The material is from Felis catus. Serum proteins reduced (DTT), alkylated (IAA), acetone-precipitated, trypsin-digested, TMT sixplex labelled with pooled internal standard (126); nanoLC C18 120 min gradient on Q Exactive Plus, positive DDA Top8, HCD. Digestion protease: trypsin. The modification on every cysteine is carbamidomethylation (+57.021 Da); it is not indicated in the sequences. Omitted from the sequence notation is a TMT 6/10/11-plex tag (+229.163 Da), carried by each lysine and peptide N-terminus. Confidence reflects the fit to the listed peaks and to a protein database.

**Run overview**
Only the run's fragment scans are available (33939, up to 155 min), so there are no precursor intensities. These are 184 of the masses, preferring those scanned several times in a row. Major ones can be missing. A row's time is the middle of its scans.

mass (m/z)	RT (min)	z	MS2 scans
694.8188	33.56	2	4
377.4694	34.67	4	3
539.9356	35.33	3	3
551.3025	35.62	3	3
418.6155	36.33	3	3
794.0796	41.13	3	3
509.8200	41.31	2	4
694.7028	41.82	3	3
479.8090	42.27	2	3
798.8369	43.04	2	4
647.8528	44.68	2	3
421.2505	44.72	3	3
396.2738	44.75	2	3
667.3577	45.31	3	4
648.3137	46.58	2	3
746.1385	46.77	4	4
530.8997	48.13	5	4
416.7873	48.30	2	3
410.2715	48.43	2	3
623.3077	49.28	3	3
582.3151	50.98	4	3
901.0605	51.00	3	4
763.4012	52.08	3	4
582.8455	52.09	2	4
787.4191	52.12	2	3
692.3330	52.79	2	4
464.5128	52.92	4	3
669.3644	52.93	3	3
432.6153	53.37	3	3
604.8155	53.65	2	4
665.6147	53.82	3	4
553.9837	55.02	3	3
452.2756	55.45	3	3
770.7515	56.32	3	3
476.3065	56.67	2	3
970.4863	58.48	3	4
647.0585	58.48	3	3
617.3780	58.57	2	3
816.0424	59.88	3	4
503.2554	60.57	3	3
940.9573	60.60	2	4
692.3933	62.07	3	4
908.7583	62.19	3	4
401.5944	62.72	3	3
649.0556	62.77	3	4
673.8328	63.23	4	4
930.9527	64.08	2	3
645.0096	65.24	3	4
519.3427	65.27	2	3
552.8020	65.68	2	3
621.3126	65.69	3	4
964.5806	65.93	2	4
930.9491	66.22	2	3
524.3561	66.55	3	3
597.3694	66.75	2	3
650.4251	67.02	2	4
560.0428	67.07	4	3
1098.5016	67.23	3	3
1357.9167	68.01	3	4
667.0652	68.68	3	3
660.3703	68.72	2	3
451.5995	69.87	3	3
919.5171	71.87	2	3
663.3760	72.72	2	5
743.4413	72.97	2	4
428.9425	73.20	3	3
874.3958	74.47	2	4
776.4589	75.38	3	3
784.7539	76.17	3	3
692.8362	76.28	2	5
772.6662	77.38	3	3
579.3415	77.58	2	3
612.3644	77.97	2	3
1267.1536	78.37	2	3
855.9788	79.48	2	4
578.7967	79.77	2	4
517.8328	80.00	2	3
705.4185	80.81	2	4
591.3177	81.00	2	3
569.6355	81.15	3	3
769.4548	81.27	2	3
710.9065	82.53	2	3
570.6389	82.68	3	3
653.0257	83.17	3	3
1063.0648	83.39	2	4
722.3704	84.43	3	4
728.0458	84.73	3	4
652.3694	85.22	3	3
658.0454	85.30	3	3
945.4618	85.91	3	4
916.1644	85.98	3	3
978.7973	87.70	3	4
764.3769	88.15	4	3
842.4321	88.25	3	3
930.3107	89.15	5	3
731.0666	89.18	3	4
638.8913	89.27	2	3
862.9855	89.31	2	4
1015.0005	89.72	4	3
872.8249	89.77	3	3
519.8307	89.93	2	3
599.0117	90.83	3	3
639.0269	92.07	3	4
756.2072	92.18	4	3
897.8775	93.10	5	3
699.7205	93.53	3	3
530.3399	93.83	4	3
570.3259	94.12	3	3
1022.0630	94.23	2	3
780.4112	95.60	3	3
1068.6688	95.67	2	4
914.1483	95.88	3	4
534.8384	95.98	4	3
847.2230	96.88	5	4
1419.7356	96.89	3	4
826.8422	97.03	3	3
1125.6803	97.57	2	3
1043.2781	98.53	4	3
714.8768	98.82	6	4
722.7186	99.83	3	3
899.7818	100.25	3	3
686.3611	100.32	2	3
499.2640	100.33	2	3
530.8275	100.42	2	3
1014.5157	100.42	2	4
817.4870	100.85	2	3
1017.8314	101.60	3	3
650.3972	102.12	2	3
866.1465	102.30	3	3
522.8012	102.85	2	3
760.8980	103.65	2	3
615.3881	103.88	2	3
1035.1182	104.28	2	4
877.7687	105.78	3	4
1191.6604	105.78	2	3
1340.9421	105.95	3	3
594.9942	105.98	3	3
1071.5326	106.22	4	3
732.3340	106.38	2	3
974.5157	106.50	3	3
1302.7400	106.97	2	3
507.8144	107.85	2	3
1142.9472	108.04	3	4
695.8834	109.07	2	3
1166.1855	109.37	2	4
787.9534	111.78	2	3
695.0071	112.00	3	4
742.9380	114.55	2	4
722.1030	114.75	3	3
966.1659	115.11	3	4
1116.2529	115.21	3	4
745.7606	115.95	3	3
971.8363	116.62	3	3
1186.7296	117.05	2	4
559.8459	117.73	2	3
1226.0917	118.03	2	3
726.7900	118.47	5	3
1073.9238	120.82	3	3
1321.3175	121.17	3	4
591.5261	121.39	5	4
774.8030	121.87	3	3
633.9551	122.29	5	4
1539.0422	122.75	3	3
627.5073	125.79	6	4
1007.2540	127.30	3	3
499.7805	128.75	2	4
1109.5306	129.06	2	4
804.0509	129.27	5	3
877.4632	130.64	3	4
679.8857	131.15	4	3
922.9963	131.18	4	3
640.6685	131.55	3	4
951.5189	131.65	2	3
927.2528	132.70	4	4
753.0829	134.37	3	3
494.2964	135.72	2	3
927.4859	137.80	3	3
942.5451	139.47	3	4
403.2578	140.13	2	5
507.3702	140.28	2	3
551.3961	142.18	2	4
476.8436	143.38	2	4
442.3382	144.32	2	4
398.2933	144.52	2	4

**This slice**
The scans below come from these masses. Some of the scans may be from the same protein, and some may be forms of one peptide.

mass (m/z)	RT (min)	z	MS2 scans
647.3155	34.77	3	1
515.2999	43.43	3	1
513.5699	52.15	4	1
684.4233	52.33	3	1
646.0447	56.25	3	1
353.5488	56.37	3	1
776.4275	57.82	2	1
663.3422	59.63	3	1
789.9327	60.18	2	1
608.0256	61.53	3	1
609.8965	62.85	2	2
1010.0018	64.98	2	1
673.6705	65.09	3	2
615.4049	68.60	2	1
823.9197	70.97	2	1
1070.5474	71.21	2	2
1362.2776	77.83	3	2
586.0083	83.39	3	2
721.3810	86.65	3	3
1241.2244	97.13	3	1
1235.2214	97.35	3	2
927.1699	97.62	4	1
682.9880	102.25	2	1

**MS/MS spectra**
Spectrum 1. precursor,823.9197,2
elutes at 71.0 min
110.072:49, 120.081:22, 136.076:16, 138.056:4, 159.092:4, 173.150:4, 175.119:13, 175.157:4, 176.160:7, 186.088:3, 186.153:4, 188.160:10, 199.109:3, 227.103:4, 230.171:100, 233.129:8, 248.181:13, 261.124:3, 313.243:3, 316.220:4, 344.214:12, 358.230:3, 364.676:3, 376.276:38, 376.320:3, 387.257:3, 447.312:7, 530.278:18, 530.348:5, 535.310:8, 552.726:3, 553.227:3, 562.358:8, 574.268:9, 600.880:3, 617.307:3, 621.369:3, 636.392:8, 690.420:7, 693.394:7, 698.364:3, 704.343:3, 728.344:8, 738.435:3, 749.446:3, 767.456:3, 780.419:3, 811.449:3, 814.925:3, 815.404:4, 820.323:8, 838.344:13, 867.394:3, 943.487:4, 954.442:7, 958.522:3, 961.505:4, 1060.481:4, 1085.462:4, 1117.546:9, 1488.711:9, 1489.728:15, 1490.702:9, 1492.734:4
Interpretation: NADSSYSMWK
How sure: 0.99
From: Complement C5 (C5, A0ABI7X0N2)
Peak annotations: 136.076 -> immonium Y, 159.092 -> immonium W, 230.171 -> tag ion, 316.220 -> a1, 344.214 -> b1, 376.276 -> y1, 387.257 -> a2, 530.278 -> b3, 562.358 -> y2, 617.307 -> b4, 693.394 -> y3, 704.343 -> b5, 780.419 -> y4, 814.925 -> precursor-H2O++, 815.404 -> precursor-NH3++, 867.394 -> b6, 943.487 -> y5, 954.442 -> b7, 1085.462 -> b8, 1117.546 -> y7

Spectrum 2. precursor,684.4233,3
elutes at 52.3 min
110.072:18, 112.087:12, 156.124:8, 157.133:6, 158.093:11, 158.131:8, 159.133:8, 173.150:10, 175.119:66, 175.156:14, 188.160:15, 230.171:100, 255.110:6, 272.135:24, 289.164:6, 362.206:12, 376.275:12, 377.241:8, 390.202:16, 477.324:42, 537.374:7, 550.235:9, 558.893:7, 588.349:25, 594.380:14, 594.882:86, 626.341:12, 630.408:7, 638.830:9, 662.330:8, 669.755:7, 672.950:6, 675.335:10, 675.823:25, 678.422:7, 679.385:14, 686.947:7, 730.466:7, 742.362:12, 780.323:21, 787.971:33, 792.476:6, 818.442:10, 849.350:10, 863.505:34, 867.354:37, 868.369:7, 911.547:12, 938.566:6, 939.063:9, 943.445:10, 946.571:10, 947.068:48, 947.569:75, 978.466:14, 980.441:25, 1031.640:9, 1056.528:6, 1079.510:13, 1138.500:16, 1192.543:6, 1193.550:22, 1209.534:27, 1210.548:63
Interpretation: KKEDALSDTK
How sure: 0.99
From: Clusterin (CLU, A0ABI7ZKA1)
Peak annotations: 230.171 -> tag ion, 376.275 -> y1, 477.324 -> y2, 537.374 -> b3++, 594.882 -> b4++, 630.408 -> b5++, 678.422 -> precursor-H2O+++, 679.385 -> y4, 686.947 -> b6++, 730.466 -> b7++, 787.971 -> b8++, 792.476 -> y5, 863.505 -> y6
Probable co-eluting peptide: CCTESLVNR, 2+, precursor 684.34. Ions: 175.119 -> y1, 289.164 -> y2, 550.235 -> b2, 588.349 -> y5, 780.323 -> b4, 818.442 -> y7, 867.354 -> b5, 978.466 -> y8, 980.441 -> b6, 1079.510 -> b7, 1193.550 -> b8

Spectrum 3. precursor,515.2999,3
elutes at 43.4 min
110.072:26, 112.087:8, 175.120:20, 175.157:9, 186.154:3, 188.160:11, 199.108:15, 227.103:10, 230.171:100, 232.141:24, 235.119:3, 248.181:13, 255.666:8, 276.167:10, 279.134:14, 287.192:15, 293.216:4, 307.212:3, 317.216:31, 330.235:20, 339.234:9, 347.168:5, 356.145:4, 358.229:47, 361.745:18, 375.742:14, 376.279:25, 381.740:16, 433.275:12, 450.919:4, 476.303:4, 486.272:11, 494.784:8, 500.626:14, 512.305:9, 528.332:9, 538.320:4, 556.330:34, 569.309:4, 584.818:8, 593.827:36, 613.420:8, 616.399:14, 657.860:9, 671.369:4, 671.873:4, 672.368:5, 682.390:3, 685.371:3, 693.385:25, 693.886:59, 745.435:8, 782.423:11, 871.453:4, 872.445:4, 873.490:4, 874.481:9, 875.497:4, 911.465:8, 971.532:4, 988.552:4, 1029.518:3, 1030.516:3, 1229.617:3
Interpretation: GAPTPEETRK
How sure: 0.98
From: Serpin domain-containing protein (SERPINF2, A0ABI8AJH7)
Peak annotations: 112.087 -> immonium R-NH3, 230.171 -> tag ion, 287.192 -> b1, 317.216 -> y3++, 330.235 -> a2, 356.145 -> internal PEE, 358.229 -> b2, 376.279 -> y1, 381.740 -> y4++, 486.272 -> y6-NH3++, 494.784 -> y6++, 528.332 -> a4, 538.320 -> b4-H2O, 556.330 -> b4, 584.818 -> b9++, 593.827 -> y8++, 616.399 -> y3-NH3, 745.435 -> y4-NH3, 782.423 -> b6, 873.490 -> y5-H2O, 874.481 -> y5-NH3, 911.465 -> b7, 971.532 -> y6-NH3, 988.552 -> y6

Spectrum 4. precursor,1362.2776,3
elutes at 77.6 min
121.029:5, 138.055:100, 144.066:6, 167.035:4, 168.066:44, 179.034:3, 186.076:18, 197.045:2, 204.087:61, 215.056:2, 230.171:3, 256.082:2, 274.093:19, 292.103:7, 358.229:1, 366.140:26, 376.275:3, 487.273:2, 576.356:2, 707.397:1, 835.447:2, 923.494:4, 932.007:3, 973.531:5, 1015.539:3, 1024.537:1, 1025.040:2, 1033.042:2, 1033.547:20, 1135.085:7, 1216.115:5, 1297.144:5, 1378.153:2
Interpretation: QELNNSLQMAEK plus an N-glycan near 2222 Da; its composition is open
How sure: 0.90
From: Clusterin (CLU, A0ABI7ZKA1)
Peak annotations: 138.055 -> HexNAc fragment, 144.066 -> HexNAc fragment, 168.066 -> HexNAc-2H2O, 186.076 -> HexNAc-H2O, 204.087 -> HexNAc, 230.171 -> tag ion, 274.093 -> NeuAc-H2O, 292.103 -> NeuAc, 358.229 -> b1, 366.140 -> HexHexNAc, 376.275 -> y1, 487.273 -> b2, 576.356 -> y3, 707.397 -> y4, 835.447 -> y5, 932.007 -> Y0++, 1033.547 -> Y1++, 1135.085 -> Y2++, 1216.115 -> Y3++, 1297.144 -> Y4++, 1378.153 -> Y5++

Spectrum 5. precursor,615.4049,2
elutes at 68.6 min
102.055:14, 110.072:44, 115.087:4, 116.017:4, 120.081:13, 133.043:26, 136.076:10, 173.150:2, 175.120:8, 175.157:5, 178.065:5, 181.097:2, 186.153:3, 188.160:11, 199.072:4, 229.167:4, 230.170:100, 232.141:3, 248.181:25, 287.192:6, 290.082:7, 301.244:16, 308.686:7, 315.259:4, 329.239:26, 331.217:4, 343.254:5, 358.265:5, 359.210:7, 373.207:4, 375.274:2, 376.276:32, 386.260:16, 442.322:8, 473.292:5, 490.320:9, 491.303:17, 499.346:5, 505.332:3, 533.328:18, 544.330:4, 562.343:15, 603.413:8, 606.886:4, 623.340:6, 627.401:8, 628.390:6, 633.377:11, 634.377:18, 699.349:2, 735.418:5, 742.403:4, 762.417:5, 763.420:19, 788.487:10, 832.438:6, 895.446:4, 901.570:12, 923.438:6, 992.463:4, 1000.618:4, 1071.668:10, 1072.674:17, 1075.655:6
Interpretation: VLGQLNK
How sure: 0.99
From: Complement C5 (C5, A0ABI7X0N2)
Peak annotations: 230.170 -> tag ion, 301.244 -> a1, 329.239 -> b1, 358.265 -> y1-H2O, 376.276 -> y1, 442.322 -> b2, 473.292 -> y2-NH3, 490.320 -> y2, 499.346 -> b3, 603.413 -> y3, 606.886 -> precursor-NH3++, 627.401 -> b4, 788.487 -> y5, 901.570 -> y6
Probable co-eluting peptide: GVFTECCEAADK, 3+, precursor 615.64. Ions: 386.260 -> b2, 491.303 -> y2, 533.328 -> b3, 562.343 -> y3, 633.377 -> y4, 634.377 -> b4, 762.417 -> y5, 763.420 -> b5

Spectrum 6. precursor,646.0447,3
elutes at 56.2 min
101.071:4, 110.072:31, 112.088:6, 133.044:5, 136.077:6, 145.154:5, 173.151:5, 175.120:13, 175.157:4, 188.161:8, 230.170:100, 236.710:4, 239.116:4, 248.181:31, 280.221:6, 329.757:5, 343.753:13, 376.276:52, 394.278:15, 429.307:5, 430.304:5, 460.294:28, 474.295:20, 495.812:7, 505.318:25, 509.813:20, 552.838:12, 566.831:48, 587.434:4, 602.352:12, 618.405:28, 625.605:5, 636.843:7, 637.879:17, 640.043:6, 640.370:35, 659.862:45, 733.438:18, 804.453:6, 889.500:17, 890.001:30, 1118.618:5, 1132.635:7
Interpretation: KVTCANADLEK
How sure: 0.99
From: Complement C5 (C5, A0ABI7X0N2)
Peak annotations: 133.044 -> immonium C(cam), 230.170 -> tag ion, 343.753 -> b2++, 376.276 -> y1, 394.278 -> b3++, 474.295 -> b4++, 505.318 -> y2, 509.813 -> b5++, 566.831 -> b6++, 587.434 -> b1, 602.352 -> b7++, 618.405 -> y3, 640.043 -> precursor-H2O+++, 640.370 -> precursor-NH3+++, 659.862 -> b8++, 733.438 -> y4, 804.453 -> y5, 1132.635 -> b6

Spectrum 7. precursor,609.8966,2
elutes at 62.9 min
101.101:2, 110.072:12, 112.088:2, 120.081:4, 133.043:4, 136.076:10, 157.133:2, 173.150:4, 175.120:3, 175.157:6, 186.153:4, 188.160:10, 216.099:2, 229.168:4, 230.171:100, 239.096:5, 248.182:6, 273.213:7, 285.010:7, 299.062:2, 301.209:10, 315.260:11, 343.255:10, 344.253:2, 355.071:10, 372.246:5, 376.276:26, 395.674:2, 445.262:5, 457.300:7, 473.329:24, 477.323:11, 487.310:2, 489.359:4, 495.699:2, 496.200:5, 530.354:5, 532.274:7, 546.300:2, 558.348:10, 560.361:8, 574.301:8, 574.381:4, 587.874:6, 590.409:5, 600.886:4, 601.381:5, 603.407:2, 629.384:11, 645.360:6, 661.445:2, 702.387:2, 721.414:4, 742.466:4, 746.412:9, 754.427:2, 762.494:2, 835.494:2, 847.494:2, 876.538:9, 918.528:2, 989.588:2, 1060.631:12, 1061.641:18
Interpretation: INTAITK
How sure: 0.99
From: Complement C5 (C5, A0ABI7X0N2)
Peak annotations: 230.171 -> tag ion, 315.260 -> a1, 343.255 -> b1, 376.276 -> y1, 457.300 -> b2, 477.323 -> y2, 530.354 -> a3, 558.348 -> b3, 590.409 -> y3, 600.886 -> precursor-H2O++, 601.381 -> precursor-NH3++, 629.384 -> b4, 661.445 -> y4, 742.466 -> b5, 762.494 -> y5, 876.538 -> y6
Probable co-eluting peptide: AACLTPK, 2+, precursor 609.87. Ions: 372.246 -> b2, 473.329 -> y2, 532.274 -> b3, 574.381 -> y3, 645.360 -> b4, 746.412 -> b5, 847.494 -> y5, 918.528 -> y6

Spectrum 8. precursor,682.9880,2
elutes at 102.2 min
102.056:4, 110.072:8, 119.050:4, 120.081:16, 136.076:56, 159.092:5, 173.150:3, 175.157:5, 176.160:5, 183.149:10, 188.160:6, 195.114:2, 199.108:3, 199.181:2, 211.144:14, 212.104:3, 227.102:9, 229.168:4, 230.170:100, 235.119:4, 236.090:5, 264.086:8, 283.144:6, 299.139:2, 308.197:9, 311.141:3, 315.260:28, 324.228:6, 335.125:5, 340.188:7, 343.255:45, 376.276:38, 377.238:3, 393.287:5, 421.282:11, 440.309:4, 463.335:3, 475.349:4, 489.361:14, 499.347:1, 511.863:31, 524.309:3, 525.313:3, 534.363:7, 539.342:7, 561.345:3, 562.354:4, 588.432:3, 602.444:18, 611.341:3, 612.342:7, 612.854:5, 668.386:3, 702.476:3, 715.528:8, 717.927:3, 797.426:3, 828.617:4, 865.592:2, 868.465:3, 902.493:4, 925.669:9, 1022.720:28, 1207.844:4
Interpretation: LPPLILLK
How sure: 0.99
From: Serpin domain-containing protein (SERPINF2, A0ABI8AJH7)
Peak annotations: 230.170 -> tag ion, 308.197 -> internal PPL, 315.260 -> a1, 324.228 -> internal PLI, 343.255 -> b1, 376.276 -> y1, 421.282 -> internal PPLI, 440.309 -> b2, 463.335 -> y6++, 489.361 -> y2, 511.863 -> y7++, 534.363 -> internal PPLIL, 602.444 -> y3, 715.528 -> y4, 828.617 -> y5, 925.669 -> y6, 1022.720 -> y7

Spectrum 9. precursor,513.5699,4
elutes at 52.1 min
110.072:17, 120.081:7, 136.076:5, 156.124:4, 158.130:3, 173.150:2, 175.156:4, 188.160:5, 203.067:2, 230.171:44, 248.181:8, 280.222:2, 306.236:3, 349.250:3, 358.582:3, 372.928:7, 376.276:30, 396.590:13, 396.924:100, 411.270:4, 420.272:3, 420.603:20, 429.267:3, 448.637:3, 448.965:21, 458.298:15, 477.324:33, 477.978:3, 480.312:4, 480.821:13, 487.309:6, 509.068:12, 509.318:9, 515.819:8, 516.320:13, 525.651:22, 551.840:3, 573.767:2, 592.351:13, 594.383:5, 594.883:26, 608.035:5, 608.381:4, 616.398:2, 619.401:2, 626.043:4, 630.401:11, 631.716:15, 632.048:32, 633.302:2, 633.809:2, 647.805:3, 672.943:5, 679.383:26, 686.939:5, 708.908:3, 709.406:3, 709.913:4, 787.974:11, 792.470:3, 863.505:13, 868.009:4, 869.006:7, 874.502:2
The same neutral mass as scan 2, in a different charge state and at about the same time. Recurring here: scan 2's b5++, b6++, b8++, y1, y2, y4, y5 and y6.
Interpretation: KKEDALSDTK
How sure: 0.99
From: Clusterin (CLU, A0ABI7ZKA1)
Peak annotations: 203.067 -> internal SD, 230.171 -> tag ion, 358.582 -> b3+++, 376.276 -> y1, 396.924 -> b4+++, 420.603 -> b5+++, 458.298 -> b6+++, 477.324 -> y2, 487.309 -> b7+++, 509.068 -> precursor-H2O++++, 509.318 -> precursor-H2O++++ M+1, 525.651 -> b8+++, 592.351 -> y3, 594.883 -> b4++, 630.401 -> b5++, 679.383 -> y4, 686.939 -> b6++, 787.974 -> b8++, 792.470 -> y5, 863.505 -> y6

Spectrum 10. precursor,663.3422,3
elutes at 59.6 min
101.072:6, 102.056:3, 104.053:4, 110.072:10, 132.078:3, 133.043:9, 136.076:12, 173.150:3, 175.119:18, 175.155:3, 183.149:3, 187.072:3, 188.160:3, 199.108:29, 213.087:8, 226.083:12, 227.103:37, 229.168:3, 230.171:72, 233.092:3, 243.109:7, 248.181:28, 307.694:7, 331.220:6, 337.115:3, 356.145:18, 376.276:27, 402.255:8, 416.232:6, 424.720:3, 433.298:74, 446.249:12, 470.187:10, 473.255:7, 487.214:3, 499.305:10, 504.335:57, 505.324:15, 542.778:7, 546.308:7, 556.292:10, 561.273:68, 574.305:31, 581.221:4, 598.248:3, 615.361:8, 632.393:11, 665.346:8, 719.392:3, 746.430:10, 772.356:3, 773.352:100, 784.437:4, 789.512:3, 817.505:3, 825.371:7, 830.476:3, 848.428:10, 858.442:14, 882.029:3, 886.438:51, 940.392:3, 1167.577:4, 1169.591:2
Interpretation: TDDPDLPEENQAGK as its M+1 isotope
How sure: 0.99
From: Complement C5 (C5, A0ABI7X0N2)
Peak annotations: 101.072 -> immonium Q, 102.056 -> immonium E, 199.108 -> internal PE-CO, 213.087 -> internal DP, 227.103 -> internal PE, 230.171 -> tag ion, 243.109 -> internal NQ, 331.220 -> b1, 356.145 -> internal PEE, 376.276 -> y1, 433.298 -> y2, 446.249 -> b2, 470.187 -> internal PEEN, 504.335 -> y3, 542.778 -> y8-NH3++, 561.273 -> b3, 598.248 -> internal PEENQ, 615.361 -> y4-NH3, 632.393 -> y4, 665.346 -> y10++, 746.430 -> y5, 773.352 -> b5, 858.442 -> a6, 886.438 -> b6

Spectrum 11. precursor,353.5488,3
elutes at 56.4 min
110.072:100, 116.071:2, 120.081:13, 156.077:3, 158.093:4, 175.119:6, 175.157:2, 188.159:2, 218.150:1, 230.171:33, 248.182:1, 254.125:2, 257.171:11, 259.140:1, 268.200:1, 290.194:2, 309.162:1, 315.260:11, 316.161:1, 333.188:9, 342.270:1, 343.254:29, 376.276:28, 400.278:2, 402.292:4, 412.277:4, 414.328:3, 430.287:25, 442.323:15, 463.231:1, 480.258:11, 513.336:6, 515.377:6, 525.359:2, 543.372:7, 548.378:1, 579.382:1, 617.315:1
Interpretation: IVHFGTR
How sure: 0.99
From: Complement C5 (C5, A0ABI7X0N2)
Peak annotations: 110.072 -> immonium H, 120.081 -> immonium F, 158.093 -> y1-NH3, 175.119 -> y1, 230.171 -> tag ion, 259.140 -> y2-NH3, 290.194 -> b3++, 309.162 -> y5++, 315.260 -> a1, 316.161 -> y3-NH3, 333.188 -> y3, 343.254 -> b1, 414.328 -> a2, 442.323 -> b2, 463.231 -> y4-NH3, 480.258 -> y4, 579.382 -> b3, 617.315 -> y5

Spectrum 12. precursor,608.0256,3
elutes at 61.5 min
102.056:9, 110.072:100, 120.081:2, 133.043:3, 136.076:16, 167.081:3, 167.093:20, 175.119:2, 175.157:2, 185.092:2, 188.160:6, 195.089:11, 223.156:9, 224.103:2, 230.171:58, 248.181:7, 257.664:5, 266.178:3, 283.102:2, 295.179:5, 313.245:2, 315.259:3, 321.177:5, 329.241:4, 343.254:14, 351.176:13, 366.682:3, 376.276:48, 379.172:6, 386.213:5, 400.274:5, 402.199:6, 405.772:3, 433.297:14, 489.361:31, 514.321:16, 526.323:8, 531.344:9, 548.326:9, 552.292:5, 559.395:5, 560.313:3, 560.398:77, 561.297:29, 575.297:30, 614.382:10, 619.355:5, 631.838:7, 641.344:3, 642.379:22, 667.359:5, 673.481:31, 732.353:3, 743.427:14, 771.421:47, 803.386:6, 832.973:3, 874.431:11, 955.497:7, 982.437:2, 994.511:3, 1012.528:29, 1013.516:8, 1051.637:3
Interpretation: LGNQEPSGHIALK
How sure: 0.99
From: Serpin domain-containing protein (SERPINF2, A0ABI8AJH7)
Peak annotations: 102.056 -> immonium E, 110.072 -> immonium H, 167.081 -> internal PS-H2O, 167.093 -> internal GH-CO, 185.092 -> internal PS, 195.089 -> internal GH, 230.171 -> tag ion, 315.259 -> a1, 343.254 -> b1, 376.276 -> y1, 379.172 -> internal PSGH, 400.274 -> b2, 405.772 -> y5++, 489.361 -> y2, 514.321 -> b3, 526.323 -> y8++, 560.398 -> y3, 575.297 -> b9++, 614.382 -> a4, 631.838 -> b10++, 642.379 -> b4, 667.359 -> b11++, 673.481 -> y4, 743.427 -> a5, 771.421 -> b5, 955.497 -> b7, 994.511 -> b8-H2O, 1012.528 -> b8, 1051.637 -> y8

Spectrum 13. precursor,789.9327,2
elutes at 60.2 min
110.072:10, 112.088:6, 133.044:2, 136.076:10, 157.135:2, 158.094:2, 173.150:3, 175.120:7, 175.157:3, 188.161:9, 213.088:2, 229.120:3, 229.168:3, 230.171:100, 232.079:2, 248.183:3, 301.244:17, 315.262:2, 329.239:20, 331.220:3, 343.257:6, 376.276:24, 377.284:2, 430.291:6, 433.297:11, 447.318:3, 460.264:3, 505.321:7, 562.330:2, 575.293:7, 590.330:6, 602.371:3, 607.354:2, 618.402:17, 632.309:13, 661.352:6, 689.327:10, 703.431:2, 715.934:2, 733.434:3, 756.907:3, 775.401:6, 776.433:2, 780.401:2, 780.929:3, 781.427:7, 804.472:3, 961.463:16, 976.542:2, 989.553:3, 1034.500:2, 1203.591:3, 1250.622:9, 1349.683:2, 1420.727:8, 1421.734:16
Compared with scan 6, the neutral mass is about 357.26 Da lighter. The peaks in common include that scan's y1, y2, y3, y4 and y5.
Interpretation: VTCANADLEK
How sure: 0.99
From: Complement C5 (C5, A0ABI7X0N2)
Peak annotations: 133.044 -> immonium C(cam), 230.171 -> tag ion, 301.244 -> a1, 329.239 -> b1, 376.276 -> y1, 430.291 -> b2, 505.321 -> y2, 562.330 -> a3, 575.293 -> y8++, 618.402 -> y3, 661.352 -> b4, 733.434 -> y4, 775.401 -> b5, 780.929 -> precursor-H2O++, 781.427 -> precursor-NH3++, 804.472 -> y5, 961.463 -> b7, 989.553 -> y7, 1203.591 -> b9, 1250.622 -> y9

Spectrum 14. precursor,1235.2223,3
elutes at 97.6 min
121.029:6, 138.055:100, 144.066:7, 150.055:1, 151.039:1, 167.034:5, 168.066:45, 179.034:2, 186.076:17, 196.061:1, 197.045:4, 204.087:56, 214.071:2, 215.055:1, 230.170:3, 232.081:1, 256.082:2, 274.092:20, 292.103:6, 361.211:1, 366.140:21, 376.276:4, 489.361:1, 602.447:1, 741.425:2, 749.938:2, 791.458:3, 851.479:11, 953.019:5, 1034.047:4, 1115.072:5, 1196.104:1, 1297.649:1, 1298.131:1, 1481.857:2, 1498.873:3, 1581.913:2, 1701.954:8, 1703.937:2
Interpretation: MFN[Glycan:HexNAc4Hex5NeuAc2]TSSLLK
How sure: 0.90
From: Clusterin (CLU, A0ABI7ZKA1)
Peak annotations: 138.055 -> HexNAc fragment, 144.066 -> HexNAc fragment, 168.066 -> HexNAc-2H2O, 186.076 -> HexNAc-H2O, 204.087 -> HexNAc, 230.170 -> tag ion, 274.092 -> NeuAc-H2O, 292.103 -> NeuAc, 361.211 -> b1, 366.140 -> HexHexNAc, 376.276 -> y1, 489.361 -> y2, 602.447 -> y3, 749.938 -> Y0++, 851.479 -> Y1++, 953.019 -> Y2++, 1034.047 -> Y3++, 1115.072 -> Y4++, 1196.104 -> Y5++, 1498.873 -> Y0, 1701.954 -> Y1

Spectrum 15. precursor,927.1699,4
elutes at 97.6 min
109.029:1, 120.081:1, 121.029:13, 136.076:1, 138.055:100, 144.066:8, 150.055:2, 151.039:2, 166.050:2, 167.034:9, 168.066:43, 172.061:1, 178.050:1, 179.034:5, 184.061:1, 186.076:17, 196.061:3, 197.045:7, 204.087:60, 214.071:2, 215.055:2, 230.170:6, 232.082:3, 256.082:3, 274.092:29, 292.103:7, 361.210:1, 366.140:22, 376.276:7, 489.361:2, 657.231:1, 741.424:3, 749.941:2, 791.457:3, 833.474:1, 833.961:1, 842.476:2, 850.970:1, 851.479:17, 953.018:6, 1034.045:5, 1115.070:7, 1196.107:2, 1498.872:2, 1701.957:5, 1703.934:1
Interpretation: MFN[Glycan:HexNAc4Hex5NeuAc2]TSSLLK as its M+2 isotope
How sure: 0.90
From: Clusterin (CLU, A0ABI7ZKA1)
Peak annotations: 120.081 -> immonium F, 138.055 -> HexNAc fragment, 144.066 -> HexNAc fragment, 168.066 -> HexNAc-2H2O, 186.076 -> HexNAc-H2O, 204.087 -> HexNAc, 230.170 -> tag ion, 274.092 -> NeuAc-H2O, 292.103 -> NeuAc, 361.210 -> b1, 366.140 -> HexHexNAc, 376.276 -> y1, 489.361 -> y2, 657.231 -> HexHexNAcNeuAc, 749.941 -> Y0++, 851.479 -> Y1++, 953.018 -> Y2++, 1034.045 -> Y3++, 1115.070 -> Y4++, 1196.107 -> Y5++, 1498.872 -> Y0, 1701.957 -> Y1

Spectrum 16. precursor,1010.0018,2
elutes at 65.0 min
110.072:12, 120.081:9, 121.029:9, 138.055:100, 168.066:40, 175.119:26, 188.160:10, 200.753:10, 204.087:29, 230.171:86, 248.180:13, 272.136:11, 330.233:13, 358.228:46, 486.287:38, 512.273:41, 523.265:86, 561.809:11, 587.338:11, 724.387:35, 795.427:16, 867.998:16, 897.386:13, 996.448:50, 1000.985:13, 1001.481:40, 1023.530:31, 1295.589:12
Interpretation: QQTHALDVMQDSFNR
How sure: 0.99
From: Clusterin (CLU, A0ABI7ZKA1)
Peak annotations: 110.072 -> immonium H, 120.081 -> immonium F, 175.119 -> y1, 230.171 -> tag ion, 272.136 -> y2-NH3, 330.233 -> a1, 358.228 -> b1, 486.287 -> b2, 512.273 -> b7++, 523.265 -> y4, 561.809 -> b8++, 587.338 -> b3, 724.387 -> b4, 795.427 -> b5, 897.386 -> y7, 996.448 -> y8, 1000.985 -> precursor-H2O++, 1001.481 -> precursor-NH3++, 1023.530 -> b7, 1295.589 -> y11

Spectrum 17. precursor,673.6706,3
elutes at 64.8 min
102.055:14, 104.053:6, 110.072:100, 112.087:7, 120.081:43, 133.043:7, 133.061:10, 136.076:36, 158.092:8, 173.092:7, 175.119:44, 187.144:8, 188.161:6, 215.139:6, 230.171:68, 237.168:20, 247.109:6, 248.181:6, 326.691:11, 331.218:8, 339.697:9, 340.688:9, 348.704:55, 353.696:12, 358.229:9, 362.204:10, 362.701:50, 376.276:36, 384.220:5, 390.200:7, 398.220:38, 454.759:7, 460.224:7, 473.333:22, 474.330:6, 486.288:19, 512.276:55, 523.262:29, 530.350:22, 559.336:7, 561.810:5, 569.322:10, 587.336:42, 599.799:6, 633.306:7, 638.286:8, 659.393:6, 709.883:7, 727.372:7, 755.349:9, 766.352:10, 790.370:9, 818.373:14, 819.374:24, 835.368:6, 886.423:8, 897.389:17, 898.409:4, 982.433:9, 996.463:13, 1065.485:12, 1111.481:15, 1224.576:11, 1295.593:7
Same neutral mass as scan 16, in a different charge state and at about the same time. The peaks in common include that scan's b2, b3, b7++, b8++, y1, y4, y7 and y8.
Interpretation: QQTHALDVMQDSFNR
How sure: 0.99
From: Clusterin (CLU, A0ABI7ZKA1)
Peak annotations: 104.053 -> immonium M, 110.072 -> immonium H, 112.087 -> immonium R-NH3, 120.081 -> immonium F, 158.092 -> y1-NH3, 175.119 -> y1, 230.171 -> tag ion, 353.696 -> b4-H2O++, 358.229 -> b1, 362.701 -> b4++, 398.220 -> b5++, 454.759 -> b6++, 486.288 -> b2, 512.276 -> b7++, 523.262 -> y4, 559.336 -> a3, 561.810 -> b8++, 569.322 -> b3-H2O, 587.336 -> b3, 638.286 -> y5, 766.352 -> y6, 897.389 -> y7, 996.463 -> y8, 1111.481 -> y9, 1224.576 -> y10

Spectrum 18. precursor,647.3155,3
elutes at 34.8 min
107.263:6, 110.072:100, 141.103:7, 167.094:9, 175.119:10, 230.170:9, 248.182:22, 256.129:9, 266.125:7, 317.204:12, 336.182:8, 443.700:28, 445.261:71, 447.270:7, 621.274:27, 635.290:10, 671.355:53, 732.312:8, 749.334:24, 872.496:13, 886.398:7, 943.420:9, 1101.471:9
Interpretation: SQPEPASAGHQTCGQR
How sure: 0.99
From: HGF activator (HGFAC, A0ABI7Z6V4)
Peak annotations: 110.072 -> immonium H, 175.119 -> y1, 230.170 -> tag ion, 256.129 -> internal PAS, 266.125 -> internal HQ, 317.204 -> b1, 443.700 -> y7++, 445.261 -> b2, 621.274 -> y5, 635.290 -> y12++, 671.355 -> b4, 732.312 -> y6-NH3, 749.334 -> y6, 886.398 -> y7, 943.420 -> y8, 1101.471 -> y10

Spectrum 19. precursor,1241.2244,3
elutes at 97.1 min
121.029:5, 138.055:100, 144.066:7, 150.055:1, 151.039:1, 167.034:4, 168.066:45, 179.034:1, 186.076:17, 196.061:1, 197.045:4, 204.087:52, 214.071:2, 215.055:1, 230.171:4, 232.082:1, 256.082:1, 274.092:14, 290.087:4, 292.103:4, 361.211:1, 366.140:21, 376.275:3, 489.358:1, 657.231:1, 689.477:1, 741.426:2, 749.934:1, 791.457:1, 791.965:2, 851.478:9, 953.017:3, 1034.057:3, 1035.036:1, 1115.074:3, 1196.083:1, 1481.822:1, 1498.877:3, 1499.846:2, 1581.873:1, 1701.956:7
Interpretation: MFNTSSLLK plus an N-glycan near 2223 Da; its composition is open
How sure: 0.90
From: Clusterin (CLU, A0ABI7ZKA1)
Peak annotations: 138.055 -> HexNAc fragment, 144.066 -> HexNAc fragment, 168.066 -> HexNAc-2H2O, 186.076 -> HexNAc-H2O, 204.087 -> HexNAc, 230.171 -> tag ion, 361.211 -> b1, 366.140 -> HexHexNAc, 376.275 -> y1, 489.358 -> y2, 689.477 -> y4, 749.934 -> Y0++, 851.478 -> Y1++, 953.017 -> Y2++, 1034.057 -> Y3++, 1115.074 -> Y4++, 1196.083 -> Y5++, 1498.877 -> Y0, 1701.956 -> Y1

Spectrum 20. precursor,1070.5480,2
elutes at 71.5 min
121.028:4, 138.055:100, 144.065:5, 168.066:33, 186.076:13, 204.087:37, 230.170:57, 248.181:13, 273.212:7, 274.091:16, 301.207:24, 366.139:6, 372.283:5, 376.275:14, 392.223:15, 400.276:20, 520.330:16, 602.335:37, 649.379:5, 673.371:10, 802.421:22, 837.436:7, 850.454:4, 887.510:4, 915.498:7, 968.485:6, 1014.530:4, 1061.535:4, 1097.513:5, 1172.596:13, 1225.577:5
Interpretation: AVSDAELQEMSTEGSK
How sure: 0.99
From: Clusterin (CLU, A0ABI7ZKA1)
Peak annotations: 230.170 -> tag ion, 273.212 -> a1, 301.207 -> b1, 372.283 -> a2, 376.275 -> y1, 400.276 -> b2, 520.330 -> y3, 602.335 -> b4, 649.379 -> y4, 673.371 -> b5, 802.421 -> b6, 915.498 -> b7, 968.485 -> y7, 1061.535 -> precursor-H2O++, 1172.596 -> b9

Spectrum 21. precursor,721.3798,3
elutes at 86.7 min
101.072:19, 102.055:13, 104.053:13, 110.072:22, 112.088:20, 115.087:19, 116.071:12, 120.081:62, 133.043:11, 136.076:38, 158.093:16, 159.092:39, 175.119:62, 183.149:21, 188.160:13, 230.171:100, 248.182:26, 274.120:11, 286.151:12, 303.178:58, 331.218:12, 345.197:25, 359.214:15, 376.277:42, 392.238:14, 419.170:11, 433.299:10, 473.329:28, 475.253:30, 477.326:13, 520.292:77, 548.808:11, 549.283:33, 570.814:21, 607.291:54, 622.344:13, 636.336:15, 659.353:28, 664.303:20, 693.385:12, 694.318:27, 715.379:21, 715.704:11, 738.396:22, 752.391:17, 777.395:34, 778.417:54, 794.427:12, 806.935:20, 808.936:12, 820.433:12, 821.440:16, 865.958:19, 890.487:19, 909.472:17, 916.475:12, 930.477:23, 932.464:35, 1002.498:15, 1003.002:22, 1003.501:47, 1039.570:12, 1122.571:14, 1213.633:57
Interpretation: DFDSVRPVATWLNEQR
How sure: 0.75
Peak annotations: 101.072 -> immonium Q, 102.055 -> immonium E, 112.088 -> immonium R-NH3, 120.081 -> immonium F, 158.093 -> y1-NH3, 159.092 -> immonium W, 175.119 -> y1, 230.171 -> tag ion, 286.151 -> y2-NH3, 303.178 -> y2, 345.197 -> b1, 475.253 -> b6++, 607.291 -> b3, 659.353 -> y5, 694.318 -> b4, 715.379 -> precursor-H2O+++, 715.704 -> precursor-NH3+++, 752.391 -> b11++, 778.417 -> y13++, 808.936 -> b12++, 865.958 -> b13++, 909.472 -> y15++, 930.477 -> b14++, 932.464 -> b6-NH3, 1213.633 -> y10

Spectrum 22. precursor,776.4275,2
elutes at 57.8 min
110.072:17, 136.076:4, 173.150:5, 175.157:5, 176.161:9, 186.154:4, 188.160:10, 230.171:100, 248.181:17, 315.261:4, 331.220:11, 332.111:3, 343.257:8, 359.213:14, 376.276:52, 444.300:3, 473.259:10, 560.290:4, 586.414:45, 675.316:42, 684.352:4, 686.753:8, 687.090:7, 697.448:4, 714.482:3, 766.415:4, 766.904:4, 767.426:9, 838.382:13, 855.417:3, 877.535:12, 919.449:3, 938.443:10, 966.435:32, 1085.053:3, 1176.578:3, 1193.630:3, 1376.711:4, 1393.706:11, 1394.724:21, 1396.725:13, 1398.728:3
Interpretation: ENSDYQPIK
How sure: 0.99
From: Complement C5 (C5, A0ABI7X0N2)
Peak annotations: 136.076 -> immonium Y, 230.171 -> tag ion, 331.220 -> a1, 359.213 -> b1, 376.276 -> y1, 473.259 -> b2, 560.290 -> b3, 586.414 -> y3, 675.316 -> b4, 697.448 -> y4-NH3, 714.482 -> y4, 767.426 -> precursor-H2O++, 838.382 -> b5, 877.535 -> y5, 938.443 -> a6, 966.435 -> b6, 1176.578 -> b8, 1193.630 -> y8

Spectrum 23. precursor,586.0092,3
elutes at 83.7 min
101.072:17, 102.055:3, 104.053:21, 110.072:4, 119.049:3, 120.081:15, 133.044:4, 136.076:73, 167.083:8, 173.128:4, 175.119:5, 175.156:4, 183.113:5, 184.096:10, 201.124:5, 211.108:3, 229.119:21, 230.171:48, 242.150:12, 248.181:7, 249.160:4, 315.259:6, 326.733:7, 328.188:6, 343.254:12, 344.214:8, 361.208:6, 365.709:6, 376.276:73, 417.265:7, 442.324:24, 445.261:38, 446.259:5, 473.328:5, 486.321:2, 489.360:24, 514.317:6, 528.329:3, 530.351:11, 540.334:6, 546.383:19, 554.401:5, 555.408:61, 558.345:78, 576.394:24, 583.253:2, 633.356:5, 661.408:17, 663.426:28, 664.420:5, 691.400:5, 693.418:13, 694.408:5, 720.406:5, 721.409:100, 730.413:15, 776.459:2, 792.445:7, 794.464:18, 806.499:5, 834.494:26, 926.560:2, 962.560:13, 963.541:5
Interpretation: NTLYLQMSSLK
How sure: 0.99
Peak annotations: 101.072 -> immonium Q, 104.053 -> immonium M, 136.076 -> immonium Y, 173.128 -> internal SL-CO, 183.113 -> internal SL-H2O, 201.124 -> internal SL, 230.171 -> tag ion, 242.150 -> internal LQ, 344.214 -> b1, 376.276 -> y1, 417.265 -> a2, 445.261 -> b2, 489.360 -> y2, 530.351 -> a3, 540.334 -> b3-H2O, 558.345 -> b3, 576.394 -> y3, 663.426 -> y4, 693.418 -> a4, 721.409 -> b4, 776.459 -> y5-H2O, 794.464 -> y5, 806.499 -> a5, 834.494 -> b5, 962.560 -> b6

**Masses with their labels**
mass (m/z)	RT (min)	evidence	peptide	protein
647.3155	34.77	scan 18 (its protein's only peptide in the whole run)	SQPEPASAGHQTCGQR	HGFAC (rests on one peptide)
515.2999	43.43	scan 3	GAPTPEETRK	SERPINF2
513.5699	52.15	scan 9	KKEDALSDTK	CLU
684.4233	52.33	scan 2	KKEDALSDTK	CLU
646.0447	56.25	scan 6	KVTCANADLEK	Complement C5 (A0ABI7X0N2)
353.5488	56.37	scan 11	IVHFGTR	Complement C5 (A0ABI7X0N2)
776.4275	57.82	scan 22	ENSDYQPIK	Complement C5 (A0ABI7X0N2)
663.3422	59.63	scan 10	TDDPDLPEENQAGK as its M+1 isotope	Complement C5 (A0ABI7X0N2)
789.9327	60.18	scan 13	VTCANADLEK	Complement C5 (A0ABI7X0N2)
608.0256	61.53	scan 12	LGNQEPSGHIALK	SERPINF2
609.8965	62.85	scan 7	INTAITK	Complement C5 (A0ABI7X0N2)
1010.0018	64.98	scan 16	QQTHALDVMQDSFNR	CLU
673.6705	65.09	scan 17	QQTHALDVMQDSFNR	CLU
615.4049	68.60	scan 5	VLGQLNK	Complement C5 (A0ABI7X0N2)
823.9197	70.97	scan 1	NADSSYSMWK	Complement C5 (A0ABI7X0N2)
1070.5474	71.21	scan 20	AVSDAELQEMSTEGSK	CLU
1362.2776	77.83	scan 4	QELNNSLQMAEK carrying about 2222 Da of N-glycan of unsettled composition	CLU
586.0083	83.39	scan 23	NTLYLQMSSLK	-
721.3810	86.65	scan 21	DFDSVRPVATWLNEQR (uncertain)	-
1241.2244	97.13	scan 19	MFNTSSLLK carrying about 2223 Da of N-glycan of unsettled composition	CLU
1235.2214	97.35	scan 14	MFN[Glycan:HexNAc4Hex5NeuAc2]TSSLLK	CLU
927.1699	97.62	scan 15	MFN[Glycan:HexNAc4Hex5NeuAc2]TSSLLK as its M+2 isotope	CLU
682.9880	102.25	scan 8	LPPLILLK	SERPINF2

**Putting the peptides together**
- Scans 1, 5, 6, 7, 10, 11, 13 and 22: 8 peptides of Complement C5 (C5, A0ABI7X0N2). These scans cover residues 437-450, 509-515, 1062-1071, 1086-1092, 1121-1129, 1165-1171 and 1604-1614 of its 1680 residues.
- Scans 2, 4, 9, 14, 15, 16, 17, 19 and 20: 5 peptides of Clusterin (CLU, A0ABI7ZKA1). These scans cover residues 35-50, 90-99, 178-192, 334-345 and 361-369 of its 458 residues.
- Scans 3, 8 and 12: 3 peptides of Serpin domain-containing protein (SERPINF2, A0ABI8AJH7). These scans cover residues 52-72 and 80-89 of its 499 residues.